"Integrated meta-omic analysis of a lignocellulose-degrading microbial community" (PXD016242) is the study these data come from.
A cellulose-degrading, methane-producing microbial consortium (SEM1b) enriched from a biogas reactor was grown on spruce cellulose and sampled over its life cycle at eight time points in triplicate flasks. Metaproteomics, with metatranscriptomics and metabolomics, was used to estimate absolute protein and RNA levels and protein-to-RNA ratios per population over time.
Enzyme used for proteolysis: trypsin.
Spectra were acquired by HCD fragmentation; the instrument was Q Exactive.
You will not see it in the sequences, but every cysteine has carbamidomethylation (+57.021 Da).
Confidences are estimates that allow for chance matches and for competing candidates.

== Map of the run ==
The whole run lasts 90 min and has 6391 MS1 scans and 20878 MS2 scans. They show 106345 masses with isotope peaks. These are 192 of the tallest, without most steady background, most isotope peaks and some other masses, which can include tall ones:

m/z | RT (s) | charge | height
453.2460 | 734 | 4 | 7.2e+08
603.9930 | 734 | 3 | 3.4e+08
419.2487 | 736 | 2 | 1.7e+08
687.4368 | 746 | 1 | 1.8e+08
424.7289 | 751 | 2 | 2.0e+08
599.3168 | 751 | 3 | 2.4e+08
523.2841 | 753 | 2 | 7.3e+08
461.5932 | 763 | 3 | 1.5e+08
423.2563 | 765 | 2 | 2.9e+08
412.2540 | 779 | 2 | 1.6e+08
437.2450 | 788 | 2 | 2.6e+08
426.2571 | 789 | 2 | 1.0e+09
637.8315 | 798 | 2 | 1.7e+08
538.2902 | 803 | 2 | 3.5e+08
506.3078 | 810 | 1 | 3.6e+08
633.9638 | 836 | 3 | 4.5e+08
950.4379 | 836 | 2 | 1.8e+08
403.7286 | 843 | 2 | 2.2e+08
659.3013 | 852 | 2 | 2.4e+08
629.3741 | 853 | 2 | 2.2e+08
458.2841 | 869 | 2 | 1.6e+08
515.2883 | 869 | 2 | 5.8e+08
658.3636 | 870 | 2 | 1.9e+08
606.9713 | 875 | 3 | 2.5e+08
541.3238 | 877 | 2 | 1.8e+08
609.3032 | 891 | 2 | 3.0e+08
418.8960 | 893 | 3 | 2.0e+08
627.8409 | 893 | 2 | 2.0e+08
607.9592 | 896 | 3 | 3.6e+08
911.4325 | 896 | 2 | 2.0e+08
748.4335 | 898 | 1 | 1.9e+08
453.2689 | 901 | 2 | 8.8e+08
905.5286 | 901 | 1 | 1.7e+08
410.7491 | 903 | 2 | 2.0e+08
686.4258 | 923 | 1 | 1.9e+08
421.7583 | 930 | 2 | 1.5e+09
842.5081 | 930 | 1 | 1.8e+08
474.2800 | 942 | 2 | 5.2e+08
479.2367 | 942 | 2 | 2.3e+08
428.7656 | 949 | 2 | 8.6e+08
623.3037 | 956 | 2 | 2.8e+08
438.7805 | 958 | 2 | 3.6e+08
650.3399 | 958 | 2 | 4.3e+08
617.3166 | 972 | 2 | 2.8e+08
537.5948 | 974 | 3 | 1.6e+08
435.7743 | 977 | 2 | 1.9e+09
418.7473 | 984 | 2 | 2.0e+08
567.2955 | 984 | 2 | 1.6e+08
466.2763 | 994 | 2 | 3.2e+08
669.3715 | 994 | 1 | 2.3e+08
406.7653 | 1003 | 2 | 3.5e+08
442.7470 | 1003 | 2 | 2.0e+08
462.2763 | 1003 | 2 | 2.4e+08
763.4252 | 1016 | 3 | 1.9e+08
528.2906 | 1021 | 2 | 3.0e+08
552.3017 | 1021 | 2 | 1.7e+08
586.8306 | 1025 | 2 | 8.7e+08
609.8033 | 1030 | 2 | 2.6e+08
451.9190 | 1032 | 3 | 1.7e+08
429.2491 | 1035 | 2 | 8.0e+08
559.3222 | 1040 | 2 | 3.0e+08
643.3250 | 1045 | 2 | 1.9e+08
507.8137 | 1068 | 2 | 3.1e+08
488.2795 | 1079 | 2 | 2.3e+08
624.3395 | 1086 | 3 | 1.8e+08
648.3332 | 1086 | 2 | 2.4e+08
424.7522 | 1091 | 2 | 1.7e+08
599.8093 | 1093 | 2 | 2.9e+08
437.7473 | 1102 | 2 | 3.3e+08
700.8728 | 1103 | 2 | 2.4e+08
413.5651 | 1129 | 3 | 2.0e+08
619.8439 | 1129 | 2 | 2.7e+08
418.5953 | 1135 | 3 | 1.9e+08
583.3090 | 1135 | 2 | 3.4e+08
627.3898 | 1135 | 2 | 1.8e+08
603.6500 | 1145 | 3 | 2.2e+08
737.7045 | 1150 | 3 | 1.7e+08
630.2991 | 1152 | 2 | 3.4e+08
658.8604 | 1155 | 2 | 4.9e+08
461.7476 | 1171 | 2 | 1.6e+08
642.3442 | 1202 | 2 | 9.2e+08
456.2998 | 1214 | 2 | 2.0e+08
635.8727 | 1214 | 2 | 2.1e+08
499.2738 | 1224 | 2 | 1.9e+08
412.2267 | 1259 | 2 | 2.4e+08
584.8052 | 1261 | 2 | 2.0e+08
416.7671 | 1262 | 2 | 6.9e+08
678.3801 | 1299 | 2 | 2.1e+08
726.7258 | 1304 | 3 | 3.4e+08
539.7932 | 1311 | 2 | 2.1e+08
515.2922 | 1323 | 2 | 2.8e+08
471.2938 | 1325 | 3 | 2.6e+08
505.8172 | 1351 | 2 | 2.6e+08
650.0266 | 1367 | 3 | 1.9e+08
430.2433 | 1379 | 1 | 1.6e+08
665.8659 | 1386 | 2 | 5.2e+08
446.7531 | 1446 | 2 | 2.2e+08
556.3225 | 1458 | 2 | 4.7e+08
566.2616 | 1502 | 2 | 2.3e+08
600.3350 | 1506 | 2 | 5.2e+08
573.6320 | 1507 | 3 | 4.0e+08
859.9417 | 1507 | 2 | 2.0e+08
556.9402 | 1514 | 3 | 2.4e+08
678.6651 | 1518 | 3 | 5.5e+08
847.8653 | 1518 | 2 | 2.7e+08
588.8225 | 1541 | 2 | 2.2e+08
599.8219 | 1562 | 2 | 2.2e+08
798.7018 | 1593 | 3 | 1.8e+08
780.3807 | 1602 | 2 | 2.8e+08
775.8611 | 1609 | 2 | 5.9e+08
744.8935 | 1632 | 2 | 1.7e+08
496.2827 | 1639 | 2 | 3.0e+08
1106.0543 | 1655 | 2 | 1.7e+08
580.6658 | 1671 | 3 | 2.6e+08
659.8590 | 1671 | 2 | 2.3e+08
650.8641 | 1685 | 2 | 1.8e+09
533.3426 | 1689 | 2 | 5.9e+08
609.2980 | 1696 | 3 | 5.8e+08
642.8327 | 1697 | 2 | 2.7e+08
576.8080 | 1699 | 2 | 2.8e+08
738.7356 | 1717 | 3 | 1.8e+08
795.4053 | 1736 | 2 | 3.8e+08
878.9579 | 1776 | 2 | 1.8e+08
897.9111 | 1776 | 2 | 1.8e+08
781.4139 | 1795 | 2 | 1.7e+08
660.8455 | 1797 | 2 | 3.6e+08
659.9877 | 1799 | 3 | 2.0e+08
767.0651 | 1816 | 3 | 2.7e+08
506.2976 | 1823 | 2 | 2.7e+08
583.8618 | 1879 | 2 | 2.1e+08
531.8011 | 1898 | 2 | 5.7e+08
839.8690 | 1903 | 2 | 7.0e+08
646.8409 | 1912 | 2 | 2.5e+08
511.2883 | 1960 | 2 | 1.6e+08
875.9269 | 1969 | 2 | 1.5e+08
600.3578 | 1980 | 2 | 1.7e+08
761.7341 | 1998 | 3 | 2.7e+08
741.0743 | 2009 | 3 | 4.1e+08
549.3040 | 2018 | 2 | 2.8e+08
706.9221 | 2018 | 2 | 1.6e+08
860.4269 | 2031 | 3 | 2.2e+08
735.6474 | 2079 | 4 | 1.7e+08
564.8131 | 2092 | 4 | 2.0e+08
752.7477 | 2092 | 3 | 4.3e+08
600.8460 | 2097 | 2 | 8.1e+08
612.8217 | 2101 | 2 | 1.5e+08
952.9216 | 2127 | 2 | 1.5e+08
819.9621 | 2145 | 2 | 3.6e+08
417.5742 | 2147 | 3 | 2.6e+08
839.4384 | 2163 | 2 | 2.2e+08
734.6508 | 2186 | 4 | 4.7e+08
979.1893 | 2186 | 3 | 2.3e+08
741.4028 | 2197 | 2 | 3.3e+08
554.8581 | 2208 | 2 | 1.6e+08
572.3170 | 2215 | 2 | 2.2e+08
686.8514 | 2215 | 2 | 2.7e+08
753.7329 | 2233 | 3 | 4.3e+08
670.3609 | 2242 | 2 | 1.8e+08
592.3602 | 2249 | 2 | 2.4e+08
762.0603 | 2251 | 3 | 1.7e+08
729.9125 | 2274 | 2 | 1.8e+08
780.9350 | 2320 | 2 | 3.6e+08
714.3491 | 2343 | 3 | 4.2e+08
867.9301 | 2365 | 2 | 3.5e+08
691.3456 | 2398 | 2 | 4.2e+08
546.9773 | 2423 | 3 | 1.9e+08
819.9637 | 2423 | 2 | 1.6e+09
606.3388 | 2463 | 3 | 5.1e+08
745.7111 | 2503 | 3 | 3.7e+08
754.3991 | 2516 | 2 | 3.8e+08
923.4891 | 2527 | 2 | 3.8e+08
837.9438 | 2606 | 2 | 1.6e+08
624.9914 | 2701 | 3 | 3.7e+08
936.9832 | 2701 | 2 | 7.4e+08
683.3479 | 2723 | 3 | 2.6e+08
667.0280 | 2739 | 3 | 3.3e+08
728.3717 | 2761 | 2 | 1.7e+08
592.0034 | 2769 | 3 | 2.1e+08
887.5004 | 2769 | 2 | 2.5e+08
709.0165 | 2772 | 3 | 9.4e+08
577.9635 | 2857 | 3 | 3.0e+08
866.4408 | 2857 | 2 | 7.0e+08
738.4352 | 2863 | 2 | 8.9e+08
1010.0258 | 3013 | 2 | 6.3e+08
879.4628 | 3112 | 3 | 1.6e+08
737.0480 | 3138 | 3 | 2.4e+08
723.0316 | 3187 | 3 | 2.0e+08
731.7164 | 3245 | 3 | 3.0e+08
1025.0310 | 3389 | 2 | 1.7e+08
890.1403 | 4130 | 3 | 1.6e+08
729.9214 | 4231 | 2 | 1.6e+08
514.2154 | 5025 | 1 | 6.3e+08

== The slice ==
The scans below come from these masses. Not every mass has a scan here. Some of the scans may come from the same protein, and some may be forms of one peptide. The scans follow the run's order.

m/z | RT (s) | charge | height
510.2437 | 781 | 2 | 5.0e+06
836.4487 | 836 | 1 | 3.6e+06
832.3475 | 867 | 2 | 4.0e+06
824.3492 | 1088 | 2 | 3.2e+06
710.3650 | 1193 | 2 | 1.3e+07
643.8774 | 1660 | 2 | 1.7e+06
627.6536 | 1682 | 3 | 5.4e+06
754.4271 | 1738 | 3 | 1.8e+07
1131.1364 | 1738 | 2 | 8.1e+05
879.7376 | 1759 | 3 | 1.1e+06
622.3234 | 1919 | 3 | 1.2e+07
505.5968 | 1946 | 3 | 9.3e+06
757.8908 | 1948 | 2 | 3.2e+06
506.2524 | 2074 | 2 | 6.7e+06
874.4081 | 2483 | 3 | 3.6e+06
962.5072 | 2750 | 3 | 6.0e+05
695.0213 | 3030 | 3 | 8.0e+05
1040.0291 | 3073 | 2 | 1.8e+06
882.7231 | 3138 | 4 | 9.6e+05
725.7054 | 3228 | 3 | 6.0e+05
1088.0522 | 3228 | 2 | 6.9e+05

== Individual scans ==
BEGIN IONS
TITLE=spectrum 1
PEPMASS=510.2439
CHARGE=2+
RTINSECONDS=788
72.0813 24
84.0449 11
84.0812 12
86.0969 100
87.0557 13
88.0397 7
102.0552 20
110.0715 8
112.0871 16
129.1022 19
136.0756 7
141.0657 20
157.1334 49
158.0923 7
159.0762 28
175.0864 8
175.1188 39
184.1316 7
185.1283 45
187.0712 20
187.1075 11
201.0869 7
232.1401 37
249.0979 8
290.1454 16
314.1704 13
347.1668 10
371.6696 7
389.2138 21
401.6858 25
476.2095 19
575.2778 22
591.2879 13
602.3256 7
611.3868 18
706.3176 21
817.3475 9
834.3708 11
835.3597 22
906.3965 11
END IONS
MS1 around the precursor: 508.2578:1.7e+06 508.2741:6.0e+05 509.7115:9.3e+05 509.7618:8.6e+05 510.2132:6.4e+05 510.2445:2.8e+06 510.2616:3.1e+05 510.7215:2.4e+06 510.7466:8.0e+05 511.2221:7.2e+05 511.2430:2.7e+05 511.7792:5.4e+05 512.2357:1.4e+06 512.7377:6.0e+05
Putative peptide: LAEMVEDGR
Probability: 0.99
Peaks accounted for: {"imm(L/I)": 86.0969, "a2": 157.1334, "b2": 185.1283, "y1": 175.1188, "y2": 232.1401, "imm(V)": 72.0813, "y7": 835.3597, "y5": 575.2778, "y6": 706.3176, "imm(E)": 102.0552, "y4": 476.2095, "imm(R-NH3)": 112.0871, "b3": 314.1704, "y8": 906.3965, "imm(E-H2O)": 84.0449, "y3": 347.1668, "y7-H2O": 817.3475, "y1-NH3": 158.0923, "imm(D)": 88.0397, "int AE": 201.0869}

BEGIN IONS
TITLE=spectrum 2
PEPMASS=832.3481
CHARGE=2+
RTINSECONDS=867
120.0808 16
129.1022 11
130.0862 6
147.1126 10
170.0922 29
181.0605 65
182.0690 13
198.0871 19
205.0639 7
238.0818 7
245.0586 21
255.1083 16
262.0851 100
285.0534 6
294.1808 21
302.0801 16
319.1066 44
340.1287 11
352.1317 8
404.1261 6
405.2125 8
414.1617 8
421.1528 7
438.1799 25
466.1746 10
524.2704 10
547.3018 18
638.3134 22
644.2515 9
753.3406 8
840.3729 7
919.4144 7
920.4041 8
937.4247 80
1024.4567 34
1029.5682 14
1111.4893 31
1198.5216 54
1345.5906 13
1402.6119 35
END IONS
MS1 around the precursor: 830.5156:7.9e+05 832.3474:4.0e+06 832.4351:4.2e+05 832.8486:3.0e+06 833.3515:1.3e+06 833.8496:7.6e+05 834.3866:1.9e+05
Putative peptide: NM[Oxidation]GFSSSPSDNTEFK
Probability: 0.99
Peaks accounted for: {"b2": 262.0851, "y8": 937.4247, "y11": 1198.5216, "b3": 319.1066, "y13": 1402.6119, "y9": 1024.4567, "y10": 1111.4893, "a4": 438.1799, "y5": 638.3134, "y2": 294.1808, "b2-NH3": 245.0586, "b2-CH4SO": 198.0871, "imm(F)": 120.0808, "b3-NH3": 302.0801, "b3-CH4SO": 255.1083, "y12": 1345.5906, "y1-H2O": 129.1022, "y4": 524.2704, "y1": 147.1126, "b4": 466.1746, "int PSDNTE": 644.2515, "int PSDN": 414.1617, "int M[Oxidation]GF": 352.1317, "y3-H2O": 405.2125, "y8-NH3": 920.4041, "y6": 753.3406, "y8-H2O": 919.4144, "int M[Oxidation]G": 205.0639, "y7": 840.3729, "y1-NH3": 130.0862}

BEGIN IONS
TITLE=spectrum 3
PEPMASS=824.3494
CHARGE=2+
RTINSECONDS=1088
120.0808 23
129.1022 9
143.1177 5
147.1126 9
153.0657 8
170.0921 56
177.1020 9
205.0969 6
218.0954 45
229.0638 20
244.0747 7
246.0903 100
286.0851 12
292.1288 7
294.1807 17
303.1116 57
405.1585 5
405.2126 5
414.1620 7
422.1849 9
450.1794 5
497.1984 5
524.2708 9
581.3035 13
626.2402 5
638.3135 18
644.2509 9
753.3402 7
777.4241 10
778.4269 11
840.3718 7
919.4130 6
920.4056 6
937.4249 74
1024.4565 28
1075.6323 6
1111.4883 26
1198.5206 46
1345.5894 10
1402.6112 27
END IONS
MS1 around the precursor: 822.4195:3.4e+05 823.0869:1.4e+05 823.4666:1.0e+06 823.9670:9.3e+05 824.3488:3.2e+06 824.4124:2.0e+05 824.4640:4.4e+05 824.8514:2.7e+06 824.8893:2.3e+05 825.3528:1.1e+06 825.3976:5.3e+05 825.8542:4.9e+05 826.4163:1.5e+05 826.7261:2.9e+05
Compared with scan 2, this peptide measures about 16.00 Da lighter. The peaks in common include scan 2's y6, y7, y8, y9, y10, y11, y12 and y13. Shifted by that mass: scan 2's b2 to 246.0903, b3 to 303.1116, b4 to 450.1794.
Putative peptide: NMGFSSSPSDNTEFK
Probability: 0.99
Peaks accounted for: {"b2": 246.0903, "y8": 937.4249, "b3": 303.1116, "y11": 1198.5206, "a2": 218.0954, "y9": 1024.4565, "y13": 1402.6112, "y10": 1111.4883, "imm(F)": 120.0808, "b2-NH3": 229.0638, "y5": 638.3135, "y2": 294.1807, "b3-NH3": 286.0851, "y12": 1345.5894, "int PSDNTE": 644.2509, "y4": 524.2708, "a4": 422.1849, "y1": 147.1126, "y1-H2O": 129.1022, "int GF-CO": 177.1020, "y6": 753.3402, "y7": 840.3718, "int GFS": 292.1288, "int PSDN": 414.1620, "y8-NH3": 920.4056, "y8-H2O": 919.4130, "int GF": 205.0969, "b4": 450.1794, "y3-H2O": 405.2126}

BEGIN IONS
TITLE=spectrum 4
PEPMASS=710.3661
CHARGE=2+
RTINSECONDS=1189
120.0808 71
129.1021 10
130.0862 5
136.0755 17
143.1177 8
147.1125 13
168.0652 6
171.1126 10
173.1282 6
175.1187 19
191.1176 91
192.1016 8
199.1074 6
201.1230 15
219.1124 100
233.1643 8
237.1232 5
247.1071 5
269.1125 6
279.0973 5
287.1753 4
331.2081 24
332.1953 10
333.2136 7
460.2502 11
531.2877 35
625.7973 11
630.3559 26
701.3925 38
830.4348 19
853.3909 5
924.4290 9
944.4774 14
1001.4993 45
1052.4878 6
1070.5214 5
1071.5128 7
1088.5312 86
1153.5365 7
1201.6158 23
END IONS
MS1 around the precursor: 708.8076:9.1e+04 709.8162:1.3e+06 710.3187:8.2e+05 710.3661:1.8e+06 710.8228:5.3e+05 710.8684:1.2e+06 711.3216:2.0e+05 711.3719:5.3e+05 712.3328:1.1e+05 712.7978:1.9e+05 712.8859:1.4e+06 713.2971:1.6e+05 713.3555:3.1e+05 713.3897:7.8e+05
Putative peptide: AFLSGNEAVAEGVR
Probability: 0.99
Peaks accounted for: {"b2": 219.1124, "a2": 191.1176, "y11": 1088.5312, "imm(F)": 120.0808, "y10": 1001.4993, "y7": 701.3925, "y5": 531.2877, "y6": 630.3559, "y3": 331.2081, "y12": 1201.6158, "y1": 175.1187, "y8": 830.4348, "int LS": 201.1230, "y9": 944.4774, "y4": 460.2502, "b3": 332.1953, "int AV": 171.1126, "int AV-CO": 143.1177, "b11-H2O": 1071.5128, "int LS-CO": 173.1282, "y11-H2O": 1070.5214}

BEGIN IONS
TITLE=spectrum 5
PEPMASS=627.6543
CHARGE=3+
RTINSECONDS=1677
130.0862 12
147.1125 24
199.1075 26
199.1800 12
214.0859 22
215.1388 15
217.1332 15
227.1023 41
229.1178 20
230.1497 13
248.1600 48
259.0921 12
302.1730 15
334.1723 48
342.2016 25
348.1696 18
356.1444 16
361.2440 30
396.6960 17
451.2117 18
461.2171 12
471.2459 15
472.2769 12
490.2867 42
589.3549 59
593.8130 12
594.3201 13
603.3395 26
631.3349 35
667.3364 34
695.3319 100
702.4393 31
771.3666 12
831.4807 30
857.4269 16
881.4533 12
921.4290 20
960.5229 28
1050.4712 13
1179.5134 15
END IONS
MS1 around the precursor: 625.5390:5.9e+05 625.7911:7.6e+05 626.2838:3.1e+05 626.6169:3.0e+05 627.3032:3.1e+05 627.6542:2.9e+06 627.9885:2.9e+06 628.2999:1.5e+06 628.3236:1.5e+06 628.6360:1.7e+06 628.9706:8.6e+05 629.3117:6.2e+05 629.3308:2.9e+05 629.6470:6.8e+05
Putative peptide: FM[Oxidation]RPFPEEEIVEITK
Probability: 0.99
Peaks accounted for: {"b5": 695.3319, "y5": 589.3549, "y2": 248.1600, "y4": 490.2867, "int PE": 227.1023, "b5-CH4SO": 631.3349, "a5": 667.3364, "y6": 702.4393, "y3": 361.2440, "y7": 831.4807, "y8": 960.5229, "int PE-CO": 199.1075, "int EIV": 342.2016, "y1": 147.1125, "b7": 921.4290, "int VE": 229.1178, "b5^2": 348.1696, "b3": 451.2117, "b6^2": 396.6960, "b7-CH4SO": 857.4269, "int PEE": 356.1444, "int EEIV": 471.2459, "b9": 1179.5134, "int IT": 215.1388, "y2-H2O": 230.1497, "b8": 1050.4712, "y10^2 13C": 594.3201, "y1-NH3": 130.0862, "y4-H2O": 472.2769, "int EE": 259.0921, "b7^2": 461.2171, "y10^2": 593.8130}

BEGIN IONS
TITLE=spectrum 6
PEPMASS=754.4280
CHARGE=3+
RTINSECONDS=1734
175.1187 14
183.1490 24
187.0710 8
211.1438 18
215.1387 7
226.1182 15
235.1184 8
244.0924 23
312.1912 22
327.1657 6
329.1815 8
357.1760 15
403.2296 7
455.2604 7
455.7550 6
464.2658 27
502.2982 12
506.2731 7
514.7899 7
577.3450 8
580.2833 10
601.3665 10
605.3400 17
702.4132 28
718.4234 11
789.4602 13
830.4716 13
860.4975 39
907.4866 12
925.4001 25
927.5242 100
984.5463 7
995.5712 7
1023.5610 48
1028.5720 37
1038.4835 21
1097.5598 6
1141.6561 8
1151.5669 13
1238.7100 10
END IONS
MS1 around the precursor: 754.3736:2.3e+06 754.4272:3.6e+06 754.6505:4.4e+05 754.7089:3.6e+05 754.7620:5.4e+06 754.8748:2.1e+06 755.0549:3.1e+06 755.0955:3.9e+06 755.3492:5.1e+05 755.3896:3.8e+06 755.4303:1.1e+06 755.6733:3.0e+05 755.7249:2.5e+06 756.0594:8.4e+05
Putative peptide: LASPHVIAAYPITPQTVVVER
Probability: 0.99
Peaks accounted for: {"y8": 927.5242, "b10": 1023.5610, "b9": 860.4975, "y9": 1028.5720, "y6": 702.4132, "y8^2": 464.2658, "int PI-CO": 183.1490, "int PIT": 312.1912, "int PI": 211.1438, "b6": 605.3400, "int PQ": 226.1182, "y1": 175.1187, "b8": 789.4602, "y7": 830.4716, "y4": 502.2982, "b7": 718.4234, "y11": 1238.7100, "y5": 601.3665, "y10": 1141.6561, "int PH": 235.1184, "a6": 577.3450, "int QTV": 329.1815, "a10": 995.5712, "int IT": 215.1387, "y9^2": 514.7899, "y8-H2O^2": 455.2604, "b5": 506.2731, "y3": 403.2296, "int TPQ": 327.1657, "y8-NH3^2": 455.7550}
Probable second peptide in the scan: DAGLLLSEEYGNAR [z=2] - b2 187.0710, b3 244.0924, b4 357.1760, y5 580.2833, y8 925.4001, y9 1038.4835, y10 1151.5669

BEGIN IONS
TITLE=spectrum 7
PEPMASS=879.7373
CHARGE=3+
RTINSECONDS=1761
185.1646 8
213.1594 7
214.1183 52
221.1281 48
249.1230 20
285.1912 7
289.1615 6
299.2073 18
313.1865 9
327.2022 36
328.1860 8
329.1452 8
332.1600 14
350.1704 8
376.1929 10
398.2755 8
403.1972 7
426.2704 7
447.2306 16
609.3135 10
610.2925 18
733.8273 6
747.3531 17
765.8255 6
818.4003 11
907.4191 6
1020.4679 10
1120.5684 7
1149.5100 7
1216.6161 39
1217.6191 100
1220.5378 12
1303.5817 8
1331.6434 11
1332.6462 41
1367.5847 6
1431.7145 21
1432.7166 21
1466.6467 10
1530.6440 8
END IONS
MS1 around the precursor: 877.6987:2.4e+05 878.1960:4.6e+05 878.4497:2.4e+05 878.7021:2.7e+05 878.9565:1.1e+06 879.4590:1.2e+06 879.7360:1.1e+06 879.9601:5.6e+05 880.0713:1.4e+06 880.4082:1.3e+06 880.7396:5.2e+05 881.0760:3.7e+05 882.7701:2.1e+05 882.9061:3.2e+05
Putative peptide: TFTATSSQGLLYM[Oxidation]AECLHYASGGR
Probability: 0.99
Peaks accounted for: {"a2": 221.1281, "b2": 249.1230, "y6": 610.2925, "y7": 747.3531, "y5": 447.2306, "b3-H2O": 332.1600, "y11": 1220.5378, "y13-CH4SO": 1466.6467, "y9": 1020.4679, "y4": 376.1929, "y12-CH4SO": 1303.5817, "y13": 1530.6440, "b3": 350.1704, "y10": 1149.5100, "b4-H2O": 403.1972, "y13^2": 765.8255, "y12": 1367.5847, "y16^2": 907.4191, "y3": 289.1615, "y13-CH4SO^2": 733.8273}

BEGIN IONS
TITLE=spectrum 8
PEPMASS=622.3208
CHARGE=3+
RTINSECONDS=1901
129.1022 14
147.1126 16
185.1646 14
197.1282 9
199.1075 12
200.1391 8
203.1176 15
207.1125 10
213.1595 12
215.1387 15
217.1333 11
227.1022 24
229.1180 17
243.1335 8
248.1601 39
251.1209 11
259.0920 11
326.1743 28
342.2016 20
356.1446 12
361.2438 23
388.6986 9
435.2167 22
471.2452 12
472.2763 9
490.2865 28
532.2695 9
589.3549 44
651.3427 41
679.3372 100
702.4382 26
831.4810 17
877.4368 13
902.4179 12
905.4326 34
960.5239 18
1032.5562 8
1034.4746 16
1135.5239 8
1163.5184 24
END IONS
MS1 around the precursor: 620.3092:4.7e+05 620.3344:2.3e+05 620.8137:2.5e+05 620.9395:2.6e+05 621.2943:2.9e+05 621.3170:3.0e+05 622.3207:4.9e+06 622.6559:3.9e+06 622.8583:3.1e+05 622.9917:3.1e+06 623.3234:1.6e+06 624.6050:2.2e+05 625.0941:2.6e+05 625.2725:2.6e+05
Relative to scan 5, this peptide measures about 16.00 Da lighter. Shared peaks include scan 5's y1, y2, y3, y4, y5, y6, y7 and y8. Shifted by that mass, divided by the ion's charge: scan 5's b3 to 435.2167, b5 to 679.3372, b6^2 to 388.6986, b7 to 905.4326, b8 to 1034.4746.
Putative peptide: FMRPFPEEEIVEITK
Probability: 0.99
Peaks accounted for: {"b5": 679.3372, "y5": 589.3549, "a5": 651.3427, "y2": 248.1601, "b7": 905.4326, "y4": 490.2865, "y6": 702.4382, "int PE": 227.1022, "b9": 1163.5184, "y3": 361.2438, "b3": 435.2167, "int EIV": 342.2016, "y8": 960.5239, "y7": 831.4810, "int VE": 229.1180, "b8": 1034.4746, "y1": 147.1126, "int IT": 215.1387, "y1-H2O": 129.1022, "int IV-CO": 185.1646, "a7": 877.4368, "int EEIV": 471.2452, "int PE-CO": 199.1075, "int PEE": 356.1446, "int IV": 213.1595, "a2": 251.1209, "int EE": 259.0920, "b6^2": 388.6986, "y4-H2O": 472.2763, "int IT-H2O": 197.1282, "b4": 532.2695, "a9": 1135.5239, "int EI": 243.1335}

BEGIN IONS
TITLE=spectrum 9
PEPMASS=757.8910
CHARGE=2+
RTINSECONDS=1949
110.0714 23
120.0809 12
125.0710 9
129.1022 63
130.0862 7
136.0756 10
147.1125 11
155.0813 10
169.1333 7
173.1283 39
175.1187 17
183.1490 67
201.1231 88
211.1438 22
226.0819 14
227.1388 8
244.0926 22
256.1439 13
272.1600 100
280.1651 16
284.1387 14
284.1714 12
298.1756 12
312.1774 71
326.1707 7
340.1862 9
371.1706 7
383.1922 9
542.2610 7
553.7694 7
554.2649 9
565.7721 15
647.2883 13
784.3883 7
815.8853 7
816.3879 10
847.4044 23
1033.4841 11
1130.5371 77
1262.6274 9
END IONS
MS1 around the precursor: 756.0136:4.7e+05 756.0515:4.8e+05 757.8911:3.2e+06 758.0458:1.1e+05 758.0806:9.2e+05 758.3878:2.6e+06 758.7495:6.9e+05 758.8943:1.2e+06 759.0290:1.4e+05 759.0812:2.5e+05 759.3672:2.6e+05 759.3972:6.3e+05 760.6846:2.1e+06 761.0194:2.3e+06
Putative peptide: SLALPWSIYGDHR
Probability: 0.99
Peaks accounted for: {"b3": 272.1600, "b2": 201.1231, "y9": 1130.5371, "y2": 312.1774, "int LP-CO": 183.1490, "a2": 173.1283, "y7": 847.4044, "imm(H)": 110.0714, "int LP": 211.1438, "y1": 175.1187, "y9^2": 565.7721, "int PW": 284.1387, "int PW-CO": 256.1439, "y5": 647.2883, "y8": 1033.4841, "imm(Y)": 136.0756, "int PWS": 371.1706}

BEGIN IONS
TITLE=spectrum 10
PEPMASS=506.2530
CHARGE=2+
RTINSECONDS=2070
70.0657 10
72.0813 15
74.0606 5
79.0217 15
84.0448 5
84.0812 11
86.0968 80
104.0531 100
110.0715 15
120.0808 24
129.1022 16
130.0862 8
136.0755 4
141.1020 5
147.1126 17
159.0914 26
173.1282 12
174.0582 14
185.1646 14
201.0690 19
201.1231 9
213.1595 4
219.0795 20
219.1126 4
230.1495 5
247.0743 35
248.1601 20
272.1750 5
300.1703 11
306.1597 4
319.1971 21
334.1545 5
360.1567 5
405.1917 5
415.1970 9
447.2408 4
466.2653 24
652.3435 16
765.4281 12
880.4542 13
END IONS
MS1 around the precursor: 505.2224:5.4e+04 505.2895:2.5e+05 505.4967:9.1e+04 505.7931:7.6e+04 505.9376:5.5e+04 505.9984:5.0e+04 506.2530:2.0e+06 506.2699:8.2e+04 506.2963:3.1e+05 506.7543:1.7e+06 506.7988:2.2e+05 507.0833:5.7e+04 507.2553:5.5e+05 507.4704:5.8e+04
Putative peptide: MDLWFATK
Probability: 0.99
Peaks accounted for: {"imm(M)": 104.0531, "imm(L/I)": 86.0968, "b2": 247.0743, "imm(W)": 159.0914, "y4": 466.2653, "imm(F)": 120.0808, "y3": 319.1971, "y2": 248.1601, "a2": 219.0795, "y1": 147.1126, "y5": 652.3435, "y1-H2O": 129.1022, "y7": 880.4542, "y6": 765.4281, "int LW": 300.1703, "imm(K-NH3)": 84.0812, "int DLW": 415.1970, "y1-NH3": 130.0862, "imm(T)": 74.0606, "int WF": 334.1545, "y2-H2O": 230.1495, "int WFA": 405.1917, "b3": 360.1567, "int LW-CO": 272.1750, "int LWF": 447.2408, "int WF-CO": 306.1597, "int FA": 219.1126}

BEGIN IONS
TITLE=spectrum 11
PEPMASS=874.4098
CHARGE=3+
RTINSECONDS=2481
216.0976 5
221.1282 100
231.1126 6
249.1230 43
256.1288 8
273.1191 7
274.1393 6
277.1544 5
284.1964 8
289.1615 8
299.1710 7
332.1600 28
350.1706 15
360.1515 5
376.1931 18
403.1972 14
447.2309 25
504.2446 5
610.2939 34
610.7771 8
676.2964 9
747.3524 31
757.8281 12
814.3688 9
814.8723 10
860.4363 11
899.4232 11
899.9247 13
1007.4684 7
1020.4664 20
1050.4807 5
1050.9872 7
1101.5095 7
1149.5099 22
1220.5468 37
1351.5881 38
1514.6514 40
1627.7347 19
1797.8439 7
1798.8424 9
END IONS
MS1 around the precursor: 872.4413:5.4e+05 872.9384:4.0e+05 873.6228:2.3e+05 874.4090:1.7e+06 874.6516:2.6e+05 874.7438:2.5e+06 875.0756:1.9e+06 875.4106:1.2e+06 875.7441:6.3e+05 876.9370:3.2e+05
Compared with scan 7, this peptide measures about 15.98 Da lighter. The peaks in common include scan 7's y3, y4, y5, y6, y7, y9, y10 and y11. Shifted by that mass, divided by the ion's charge: that scan's y12 to 1351.5881, y13 to 1514.6514, y13^2 to 757.8281, y16^2 to 899.4232.
Putative peptide: TFTATSSQGLLYMAECLHYASGGR
Probability: 0.99
Peaks accounted for: {"a2": 221.1282, "b2": 249.1230, "y13": 1514.6514, "y12": 1351.5881, "y11": 1220.5468, "y6": 610.2939, "y7": 747.3524, "b3-H2O": 332.1600, "y5": 447.2309, "y10": 1149.5099, "y9": 1020.4664, "y14": 1627.7347, "y4": 376.1931, "b3": 350.1706, "b4-H2O": 403.1972, "y16^2 13C": 899.9247, "y13^2": 757.8281, "y8": 860.4363, "y16^2": 899.4232, "y14^2 13C": 814.8723, "y16 13C": 1798.8424, "y12^2": 676.2964, "y14^2": 814.3688, "int TAT-H2O": 256.1288, "y11^2": 610.7771, "y3": 289.1615, "int GLL": 284.1964, "y16": 1797.8439, "int QGL": 299.1710, "y19^2 13C": 1050.9872, "int SQG": 273.1191, "b2-H2O": 231.1126, "int TAT": 274.1393, "b5-H2O": 504.2446, "int SSQG": 360.1515, "int LY": 277.1544, "int SQ": 216.0976, "y19^2": 1050.4807}

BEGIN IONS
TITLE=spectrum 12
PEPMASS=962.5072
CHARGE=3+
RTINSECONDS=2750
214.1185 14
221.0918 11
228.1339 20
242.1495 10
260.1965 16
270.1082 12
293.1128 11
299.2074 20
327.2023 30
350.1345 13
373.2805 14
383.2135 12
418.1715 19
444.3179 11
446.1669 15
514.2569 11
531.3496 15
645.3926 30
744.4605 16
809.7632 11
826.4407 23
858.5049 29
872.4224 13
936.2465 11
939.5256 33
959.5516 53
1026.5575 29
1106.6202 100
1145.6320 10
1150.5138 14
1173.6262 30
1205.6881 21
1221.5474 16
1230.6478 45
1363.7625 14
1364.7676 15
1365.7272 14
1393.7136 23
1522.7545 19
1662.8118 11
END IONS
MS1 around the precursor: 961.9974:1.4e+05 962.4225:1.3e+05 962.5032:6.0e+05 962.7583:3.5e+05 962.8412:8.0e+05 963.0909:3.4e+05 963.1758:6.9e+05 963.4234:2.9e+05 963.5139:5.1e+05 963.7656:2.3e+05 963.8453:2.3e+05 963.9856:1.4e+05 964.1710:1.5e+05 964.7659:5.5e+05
Putative peptide: AVGVIDRDISFGYEGTVFTNVNSALLK
Probability: 0.99
Peaks accounted for: {"y10": 1106.6202, "y9": 959.5516, "b12": 1230.6478, "b9": 939.5256, "b11": 1173.6262, "b4": 327.2023, "y6": 645.3926, "y8": 858.5049, "b10": 1026.5575, "b13": 1393.7136, "b8": 826.4407, "y11": 1205.6881, "b3": 228.1339, "a4": 299.2074, "b14": 1522.7545, "y2": 260.1965, "y7": 744.4605, "y5": 531.3496, "y13 13C": 1364.7676, "y3": 373.2805, "y13": 1363.7625, "int NV": 214.1185, "int GYE": 350.1345, "b16-H2O": 1662.8118, "int GY": 221.0918, "int YE": 293.1128, "y4": 444.3179, "a11": 1145.6320}

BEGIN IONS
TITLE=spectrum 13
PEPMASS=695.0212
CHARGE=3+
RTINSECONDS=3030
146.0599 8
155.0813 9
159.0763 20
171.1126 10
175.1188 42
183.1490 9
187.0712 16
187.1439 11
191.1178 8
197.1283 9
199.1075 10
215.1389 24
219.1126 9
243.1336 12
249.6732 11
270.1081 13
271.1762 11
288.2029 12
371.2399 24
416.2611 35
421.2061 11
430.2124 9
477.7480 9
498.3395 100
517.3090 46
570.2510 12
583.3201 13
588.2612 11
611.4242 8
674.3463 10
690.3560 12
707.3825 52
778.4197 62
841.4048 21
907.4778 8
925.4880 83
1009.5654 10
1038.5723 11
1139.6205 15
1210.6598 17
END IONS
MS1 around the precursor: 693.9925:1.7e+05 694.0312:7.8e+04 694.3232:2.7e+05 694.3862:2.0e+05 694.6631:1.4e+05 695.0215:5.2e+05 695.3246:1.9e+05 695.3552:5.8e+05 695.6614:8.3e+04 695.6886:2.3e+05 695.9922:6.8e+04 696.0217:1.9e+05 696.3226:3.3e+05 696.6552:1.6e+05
Putative peptide: GEPTSTNSVATIFAW[Trp->Kynurenin]TGALR
Probability: 0.90
Peaks accounted for: {"y8": 925.4880, "y7": 778.4197, "y6": 707.3825, "y5": 517.3090, "y1": 175.1188, "y4": 416.2611, "int TI": 215.1389, "a2": 159.0763, "y11": 1210.6598, "b2": 187.0712, "y10": 1139.6205, "y6-NH3": 690.3560, "y2": 288.2029, "int PTSTNS": 588.2612, "y2-NH3": 271.1762, "y9": 1038.5723, "int TI-CO": 187.1439, "int PT": 199.1075, "int VA": 171.1126, "int TI-H2O": 197.1283, "int FA": 219.1126, "int FA-CO": 191.1178, "y8-H2O": 907.4778}

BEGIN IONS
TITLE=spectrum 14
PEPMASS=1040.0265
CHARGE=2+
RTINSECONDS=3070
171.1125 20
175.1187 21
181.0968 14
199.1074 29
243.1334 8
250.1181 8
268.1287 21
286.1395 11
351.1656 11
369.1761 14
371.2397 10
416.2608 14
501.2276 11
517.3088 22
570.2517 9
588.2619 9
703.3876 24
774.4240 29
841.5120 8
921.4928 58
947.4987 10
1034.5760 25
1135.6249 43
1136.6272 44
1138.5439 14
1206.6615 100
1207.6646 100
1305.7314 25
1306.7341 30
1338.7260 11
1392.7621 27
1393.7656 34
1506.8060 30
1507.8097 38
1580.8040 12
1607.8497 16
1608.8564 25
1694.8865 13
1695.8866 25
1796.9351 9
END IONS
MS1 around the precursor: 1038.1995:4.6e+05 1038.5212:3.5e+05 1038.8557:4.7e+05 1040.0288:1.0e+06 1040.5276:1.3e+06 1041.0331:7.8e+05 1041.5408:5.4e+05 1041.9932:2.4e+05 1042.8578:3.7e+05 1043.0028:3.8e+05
Compared with scan 13, the neutral mass is about 4.00 Da lighter. The peaks in common include that scan's y1, y4 and y5. Moved by the same mass: that scan's y6 to 703.3876, y7 to 774.4240, y8 to 921.4928, y9 to 1034.5760, y10 to 1135.6249.
Putative peptide: GEPTSTNSVATIFAWTGALR
Probability: 0.99
Peaks accounted for: {"y11 13C": 1207.6646, "y11": 1206.6615, "y8": 921.4928, "y10 13C": 1136.6272, "y10": 1135.6249, "y14 13C": 1507.8097, "y13 13C": 1393.7656, "y14": 1506.8060, "y12 13C": 1306.7341, "int PT": 199.1074, "y7": 774.4240, "y13": 1392.7621, "y9": 1034.5760, "y15 13C": 1608.8564, "y12": 1305.7314, "y16 13C": 1695.8866, "y6": 703.3876, "y5": 517.3088, "int PTS-H2O": 268.1287, "y1": 175.1187, "int VA": 171.1125, "y15": 1607.8497, "int PT-H2O": 181.0968, "y4": 416.2608, "y16": 1694.8865, "int PTSTN": 501.2276, "int PTS": 286.1395, "int PTSTNS": 588.2619}

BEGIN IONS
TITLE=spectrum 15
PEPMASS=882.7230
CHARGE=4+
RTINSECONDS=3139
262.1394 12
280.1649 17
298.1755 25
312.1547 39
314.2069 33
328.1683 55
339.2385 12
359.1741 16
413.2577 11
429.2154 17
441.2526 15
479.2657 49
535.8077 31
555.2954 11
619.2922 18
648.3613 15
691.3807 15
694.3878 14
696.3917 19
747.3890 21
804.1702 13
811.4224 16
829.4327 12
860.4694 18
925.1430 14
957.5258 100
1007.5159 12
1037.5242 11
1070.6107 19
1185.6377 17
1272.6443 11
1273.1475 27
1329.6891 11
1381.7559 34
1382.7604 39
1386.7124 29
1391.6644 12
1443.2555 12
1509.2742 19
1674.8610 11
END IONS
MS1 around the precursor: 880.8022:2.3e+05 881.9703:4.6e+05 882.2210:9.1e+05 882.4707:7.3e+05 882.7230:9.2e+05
Putative peptide: VLTPVMINLDGFVLTHTYEPVDIPLKEEVDK picked at isotope +3
Probability: 0.80
Other possibilities: VLTPVMIN[Deamidated]LDGFVLTHTYEPVDIPLKEEVDK picked at isotope +2 (0.10)
Deamidation and a 13C precursor both add about 1 Da.
Peaks accounted for (top candidate): {"y8": 957.5258, "int PVM": 328.1683, "y8^2": 479.2657, "y12 13C": 1382.7604, "int PVD": 312.1547, "y12": 1381.7559, "b3": 314.2069, "y9^2": 535.8077, "y22^2 13C": 1273.1475, "int TPV": 298.1755, "y6": 747.3890, "y9": 1070.6107, "int PLKEEV": 696.3917, "y7": 860.4694, "y5": 619.2922, "int TPVM": 429.2154, "int TPV-H2O": 280.1649, "y10": 1185.6377, "int MIN": 359.1741, "y12^2": 691.3807, "int PVMI": 441.2526, "y2": 262.1394, "int PLK": 339.2385, "int PVMIN": 555.2954, "y22^2": 1272.6443}

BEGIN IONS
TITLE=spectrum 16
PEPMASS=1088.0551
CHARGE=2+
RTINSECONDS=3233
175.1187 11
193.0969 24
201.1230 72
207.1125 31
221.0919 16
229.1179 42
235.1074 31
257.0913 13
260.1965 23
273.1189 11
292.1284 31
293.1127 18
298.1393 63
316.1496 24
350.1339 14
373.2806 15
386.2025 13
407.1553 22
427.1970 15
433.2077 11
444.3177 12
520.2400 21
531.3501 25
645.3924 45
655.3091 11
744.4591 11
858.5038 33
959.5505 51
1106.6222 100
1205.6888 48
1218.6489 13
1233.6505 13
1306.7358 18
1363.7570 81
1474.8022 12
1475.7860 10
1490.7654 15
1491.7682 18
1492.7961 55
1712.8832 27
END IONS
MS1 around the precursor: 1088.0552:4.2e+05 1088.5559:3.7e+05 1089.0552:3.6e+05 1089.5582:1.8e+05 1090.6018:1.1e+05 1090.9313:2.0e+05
Compared with scan 12, this peptide measures about 710.40 Da lighter. Shared peaks include scan 12's y5, y6, y7, y8, y9, y10, y11 and y13. Shifted by that mass: that scan's b9 to 229.1179 (b2 here), b10 to 316.1496 (b3 here), b12 to 520.2400 (b5 here).
Putative peptide: DISFGYEGTVFTNVNSALLK
Probability: 0.99
Peaks accounted for: {"y10": 1106.6222, "y13": 1363.7570, "a2": 201.1230, "b3-H2O": 298.1393, "y14": 1492.7961, "y9": 959.5505, "y11": 1205.6888, "y6": 645.3924, "b2": 229.1179, "y8": 858.5038, "int SFG": 292.1284, "int SF-CO": 207.1125, "int SF": 235.1074, "y16": 1712.8832, "y5": 531.3501, "b3": 316.1496, "int GY-CO": 193.0969, "y2": 260.1965, "int GYEG": 407.1553, "b5": 520.2400, "int YE": 293.1127, "y12": 1306.7358, "int GY": 221.0919, "y3": 373.2806, "int GYE": 350.1339, "int NSAL": 386.2025, "y4": 444.3177, "int NSA": 273.1189, "y7": 744.4591}

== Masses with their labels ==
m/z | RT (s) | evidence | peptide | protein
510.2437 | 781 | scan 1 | LAEMVEDGR | Pyruvate flavodoxin/ferredoxin oxidoreductase domain protein (A3DJ66)
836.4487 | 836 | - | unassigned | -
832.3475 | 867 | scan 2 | NM[Oxidation]GFSSSPSDNTEFK | Pyruvate flavodoxin/ferredoxin oxidoreductase domain protein (A3DJ66)
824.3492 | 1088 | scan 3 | NMGFSSSPSDNTEFK | Pyruvate flavodoxin/ferredoxin oxidoreductase domain protein (A3DJ66)
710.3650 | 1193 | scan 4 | AFLSGNEAVAEGVR | Pyruvate flavodoxin/ferredoxin oxidoreductase domain protein (A3DJ66)
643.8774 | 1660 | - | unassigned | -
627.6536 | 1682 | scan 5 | FM[Oxidation]RPFPEEEIVEITK | Pyruvate flavodoxin/ferredoxin oxidoreductase domain protein (A3DJ66)
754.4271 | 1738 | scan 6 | LASPHVIAAYPITPQTVVVER | Pyruvate flavodoxin/ferredoxin oxidoreductase domain protein (A3DJ66)
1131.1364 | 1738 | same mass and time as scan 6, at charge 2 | LASPHVIAAYPITPQTVVVER | Pyruvate flavodoxin/ferredoxin oxidoreductase domain protein (A3DJ66)
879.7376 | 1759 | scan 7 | TFTATSSQGLLYM[Oxidation]AECLHYASGGR | Pyruvate flavodoxin/ferredoxin oxidoreductase domain protein (A3DJ66)
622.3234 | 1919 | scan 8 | FMRPFPEEEIVEITK | Pyruvate flavodoxin/ferredoxin oxidoreductase domain protein (A3DJ66)
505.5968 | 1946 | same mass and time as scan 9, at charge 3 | SLALPWSIYGDHR | Pyruvate flavodoxin/ferredoxin oxidoreductase domain protein (A3DJ66)
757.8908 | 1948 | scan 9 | SLALPWSIYGDHR | Pyruvate flavodoxin/ferredoxin oxidoreductase domain protein (A3DJ66)
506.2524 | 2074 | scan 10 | MDLWFATK | icd
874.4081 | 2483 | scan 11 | TFTATSSQGLLYMAECLHYASGGR | Pyruvate flavodoxin/ferredoxin oxidoreductase domain protein (A3DJ66)
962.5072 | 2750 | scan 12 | AVGVIDRDISFGYEGTVFTNVNSALLK | Pyruvate flavodoxin/ferredoxin oxidoreductase domain protein (A3DJ66)
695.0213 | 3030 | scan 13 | GEPTSTNSVATIFAW[Trp->Kynurenin]TGALR | icd
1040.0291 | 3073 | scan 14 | GEPTSTNSVATIFAWTGALR | icd
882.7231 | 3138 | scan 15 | VLTPVMINLDGFVLTHTYEPVDIPLKEEVDK picked at isotope +3 (uncertain) | Pyruvate flavodoxin/ferredoxin oxidoreductase domain protein (A3DJ66)
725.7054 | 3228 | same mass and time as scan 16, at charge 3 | DISFGYEGTVFTNVNSALLK | Pyruvate flavodoxin/ferredoxin oxidoreductase domain protein (A3DJ66)
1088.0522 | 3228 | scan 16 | DISFGYEGTVFTNVNSALLK | Pyruvate flavodoxin/ferredoxin oxidoreductase domain protein (A3DJ66)

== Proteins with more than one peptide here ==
- Scans 1, 2, 3, 4, 5, 6, 7, 8, 9, 11, 12, 15 and 16: 10 peptides of Pyruvate flavodoxin/ferredoxin oxidoreductase domain protein (Cthe_2796, A3DJ66, Acetivibrio thermocellus). These scans cover residues 5-48, 76-99, 110-122, 159-189, 207-221, 297-311 and 315-341 of its 395 residues.
- Scans 10, 13 and 14: 2 peptides of Isocitrate dehydrogenase [NADP] (icd, L7VQD5, Thermoclostridium stercorarium). These scans cover residues 203-210 and 319-338 of its 404 residues.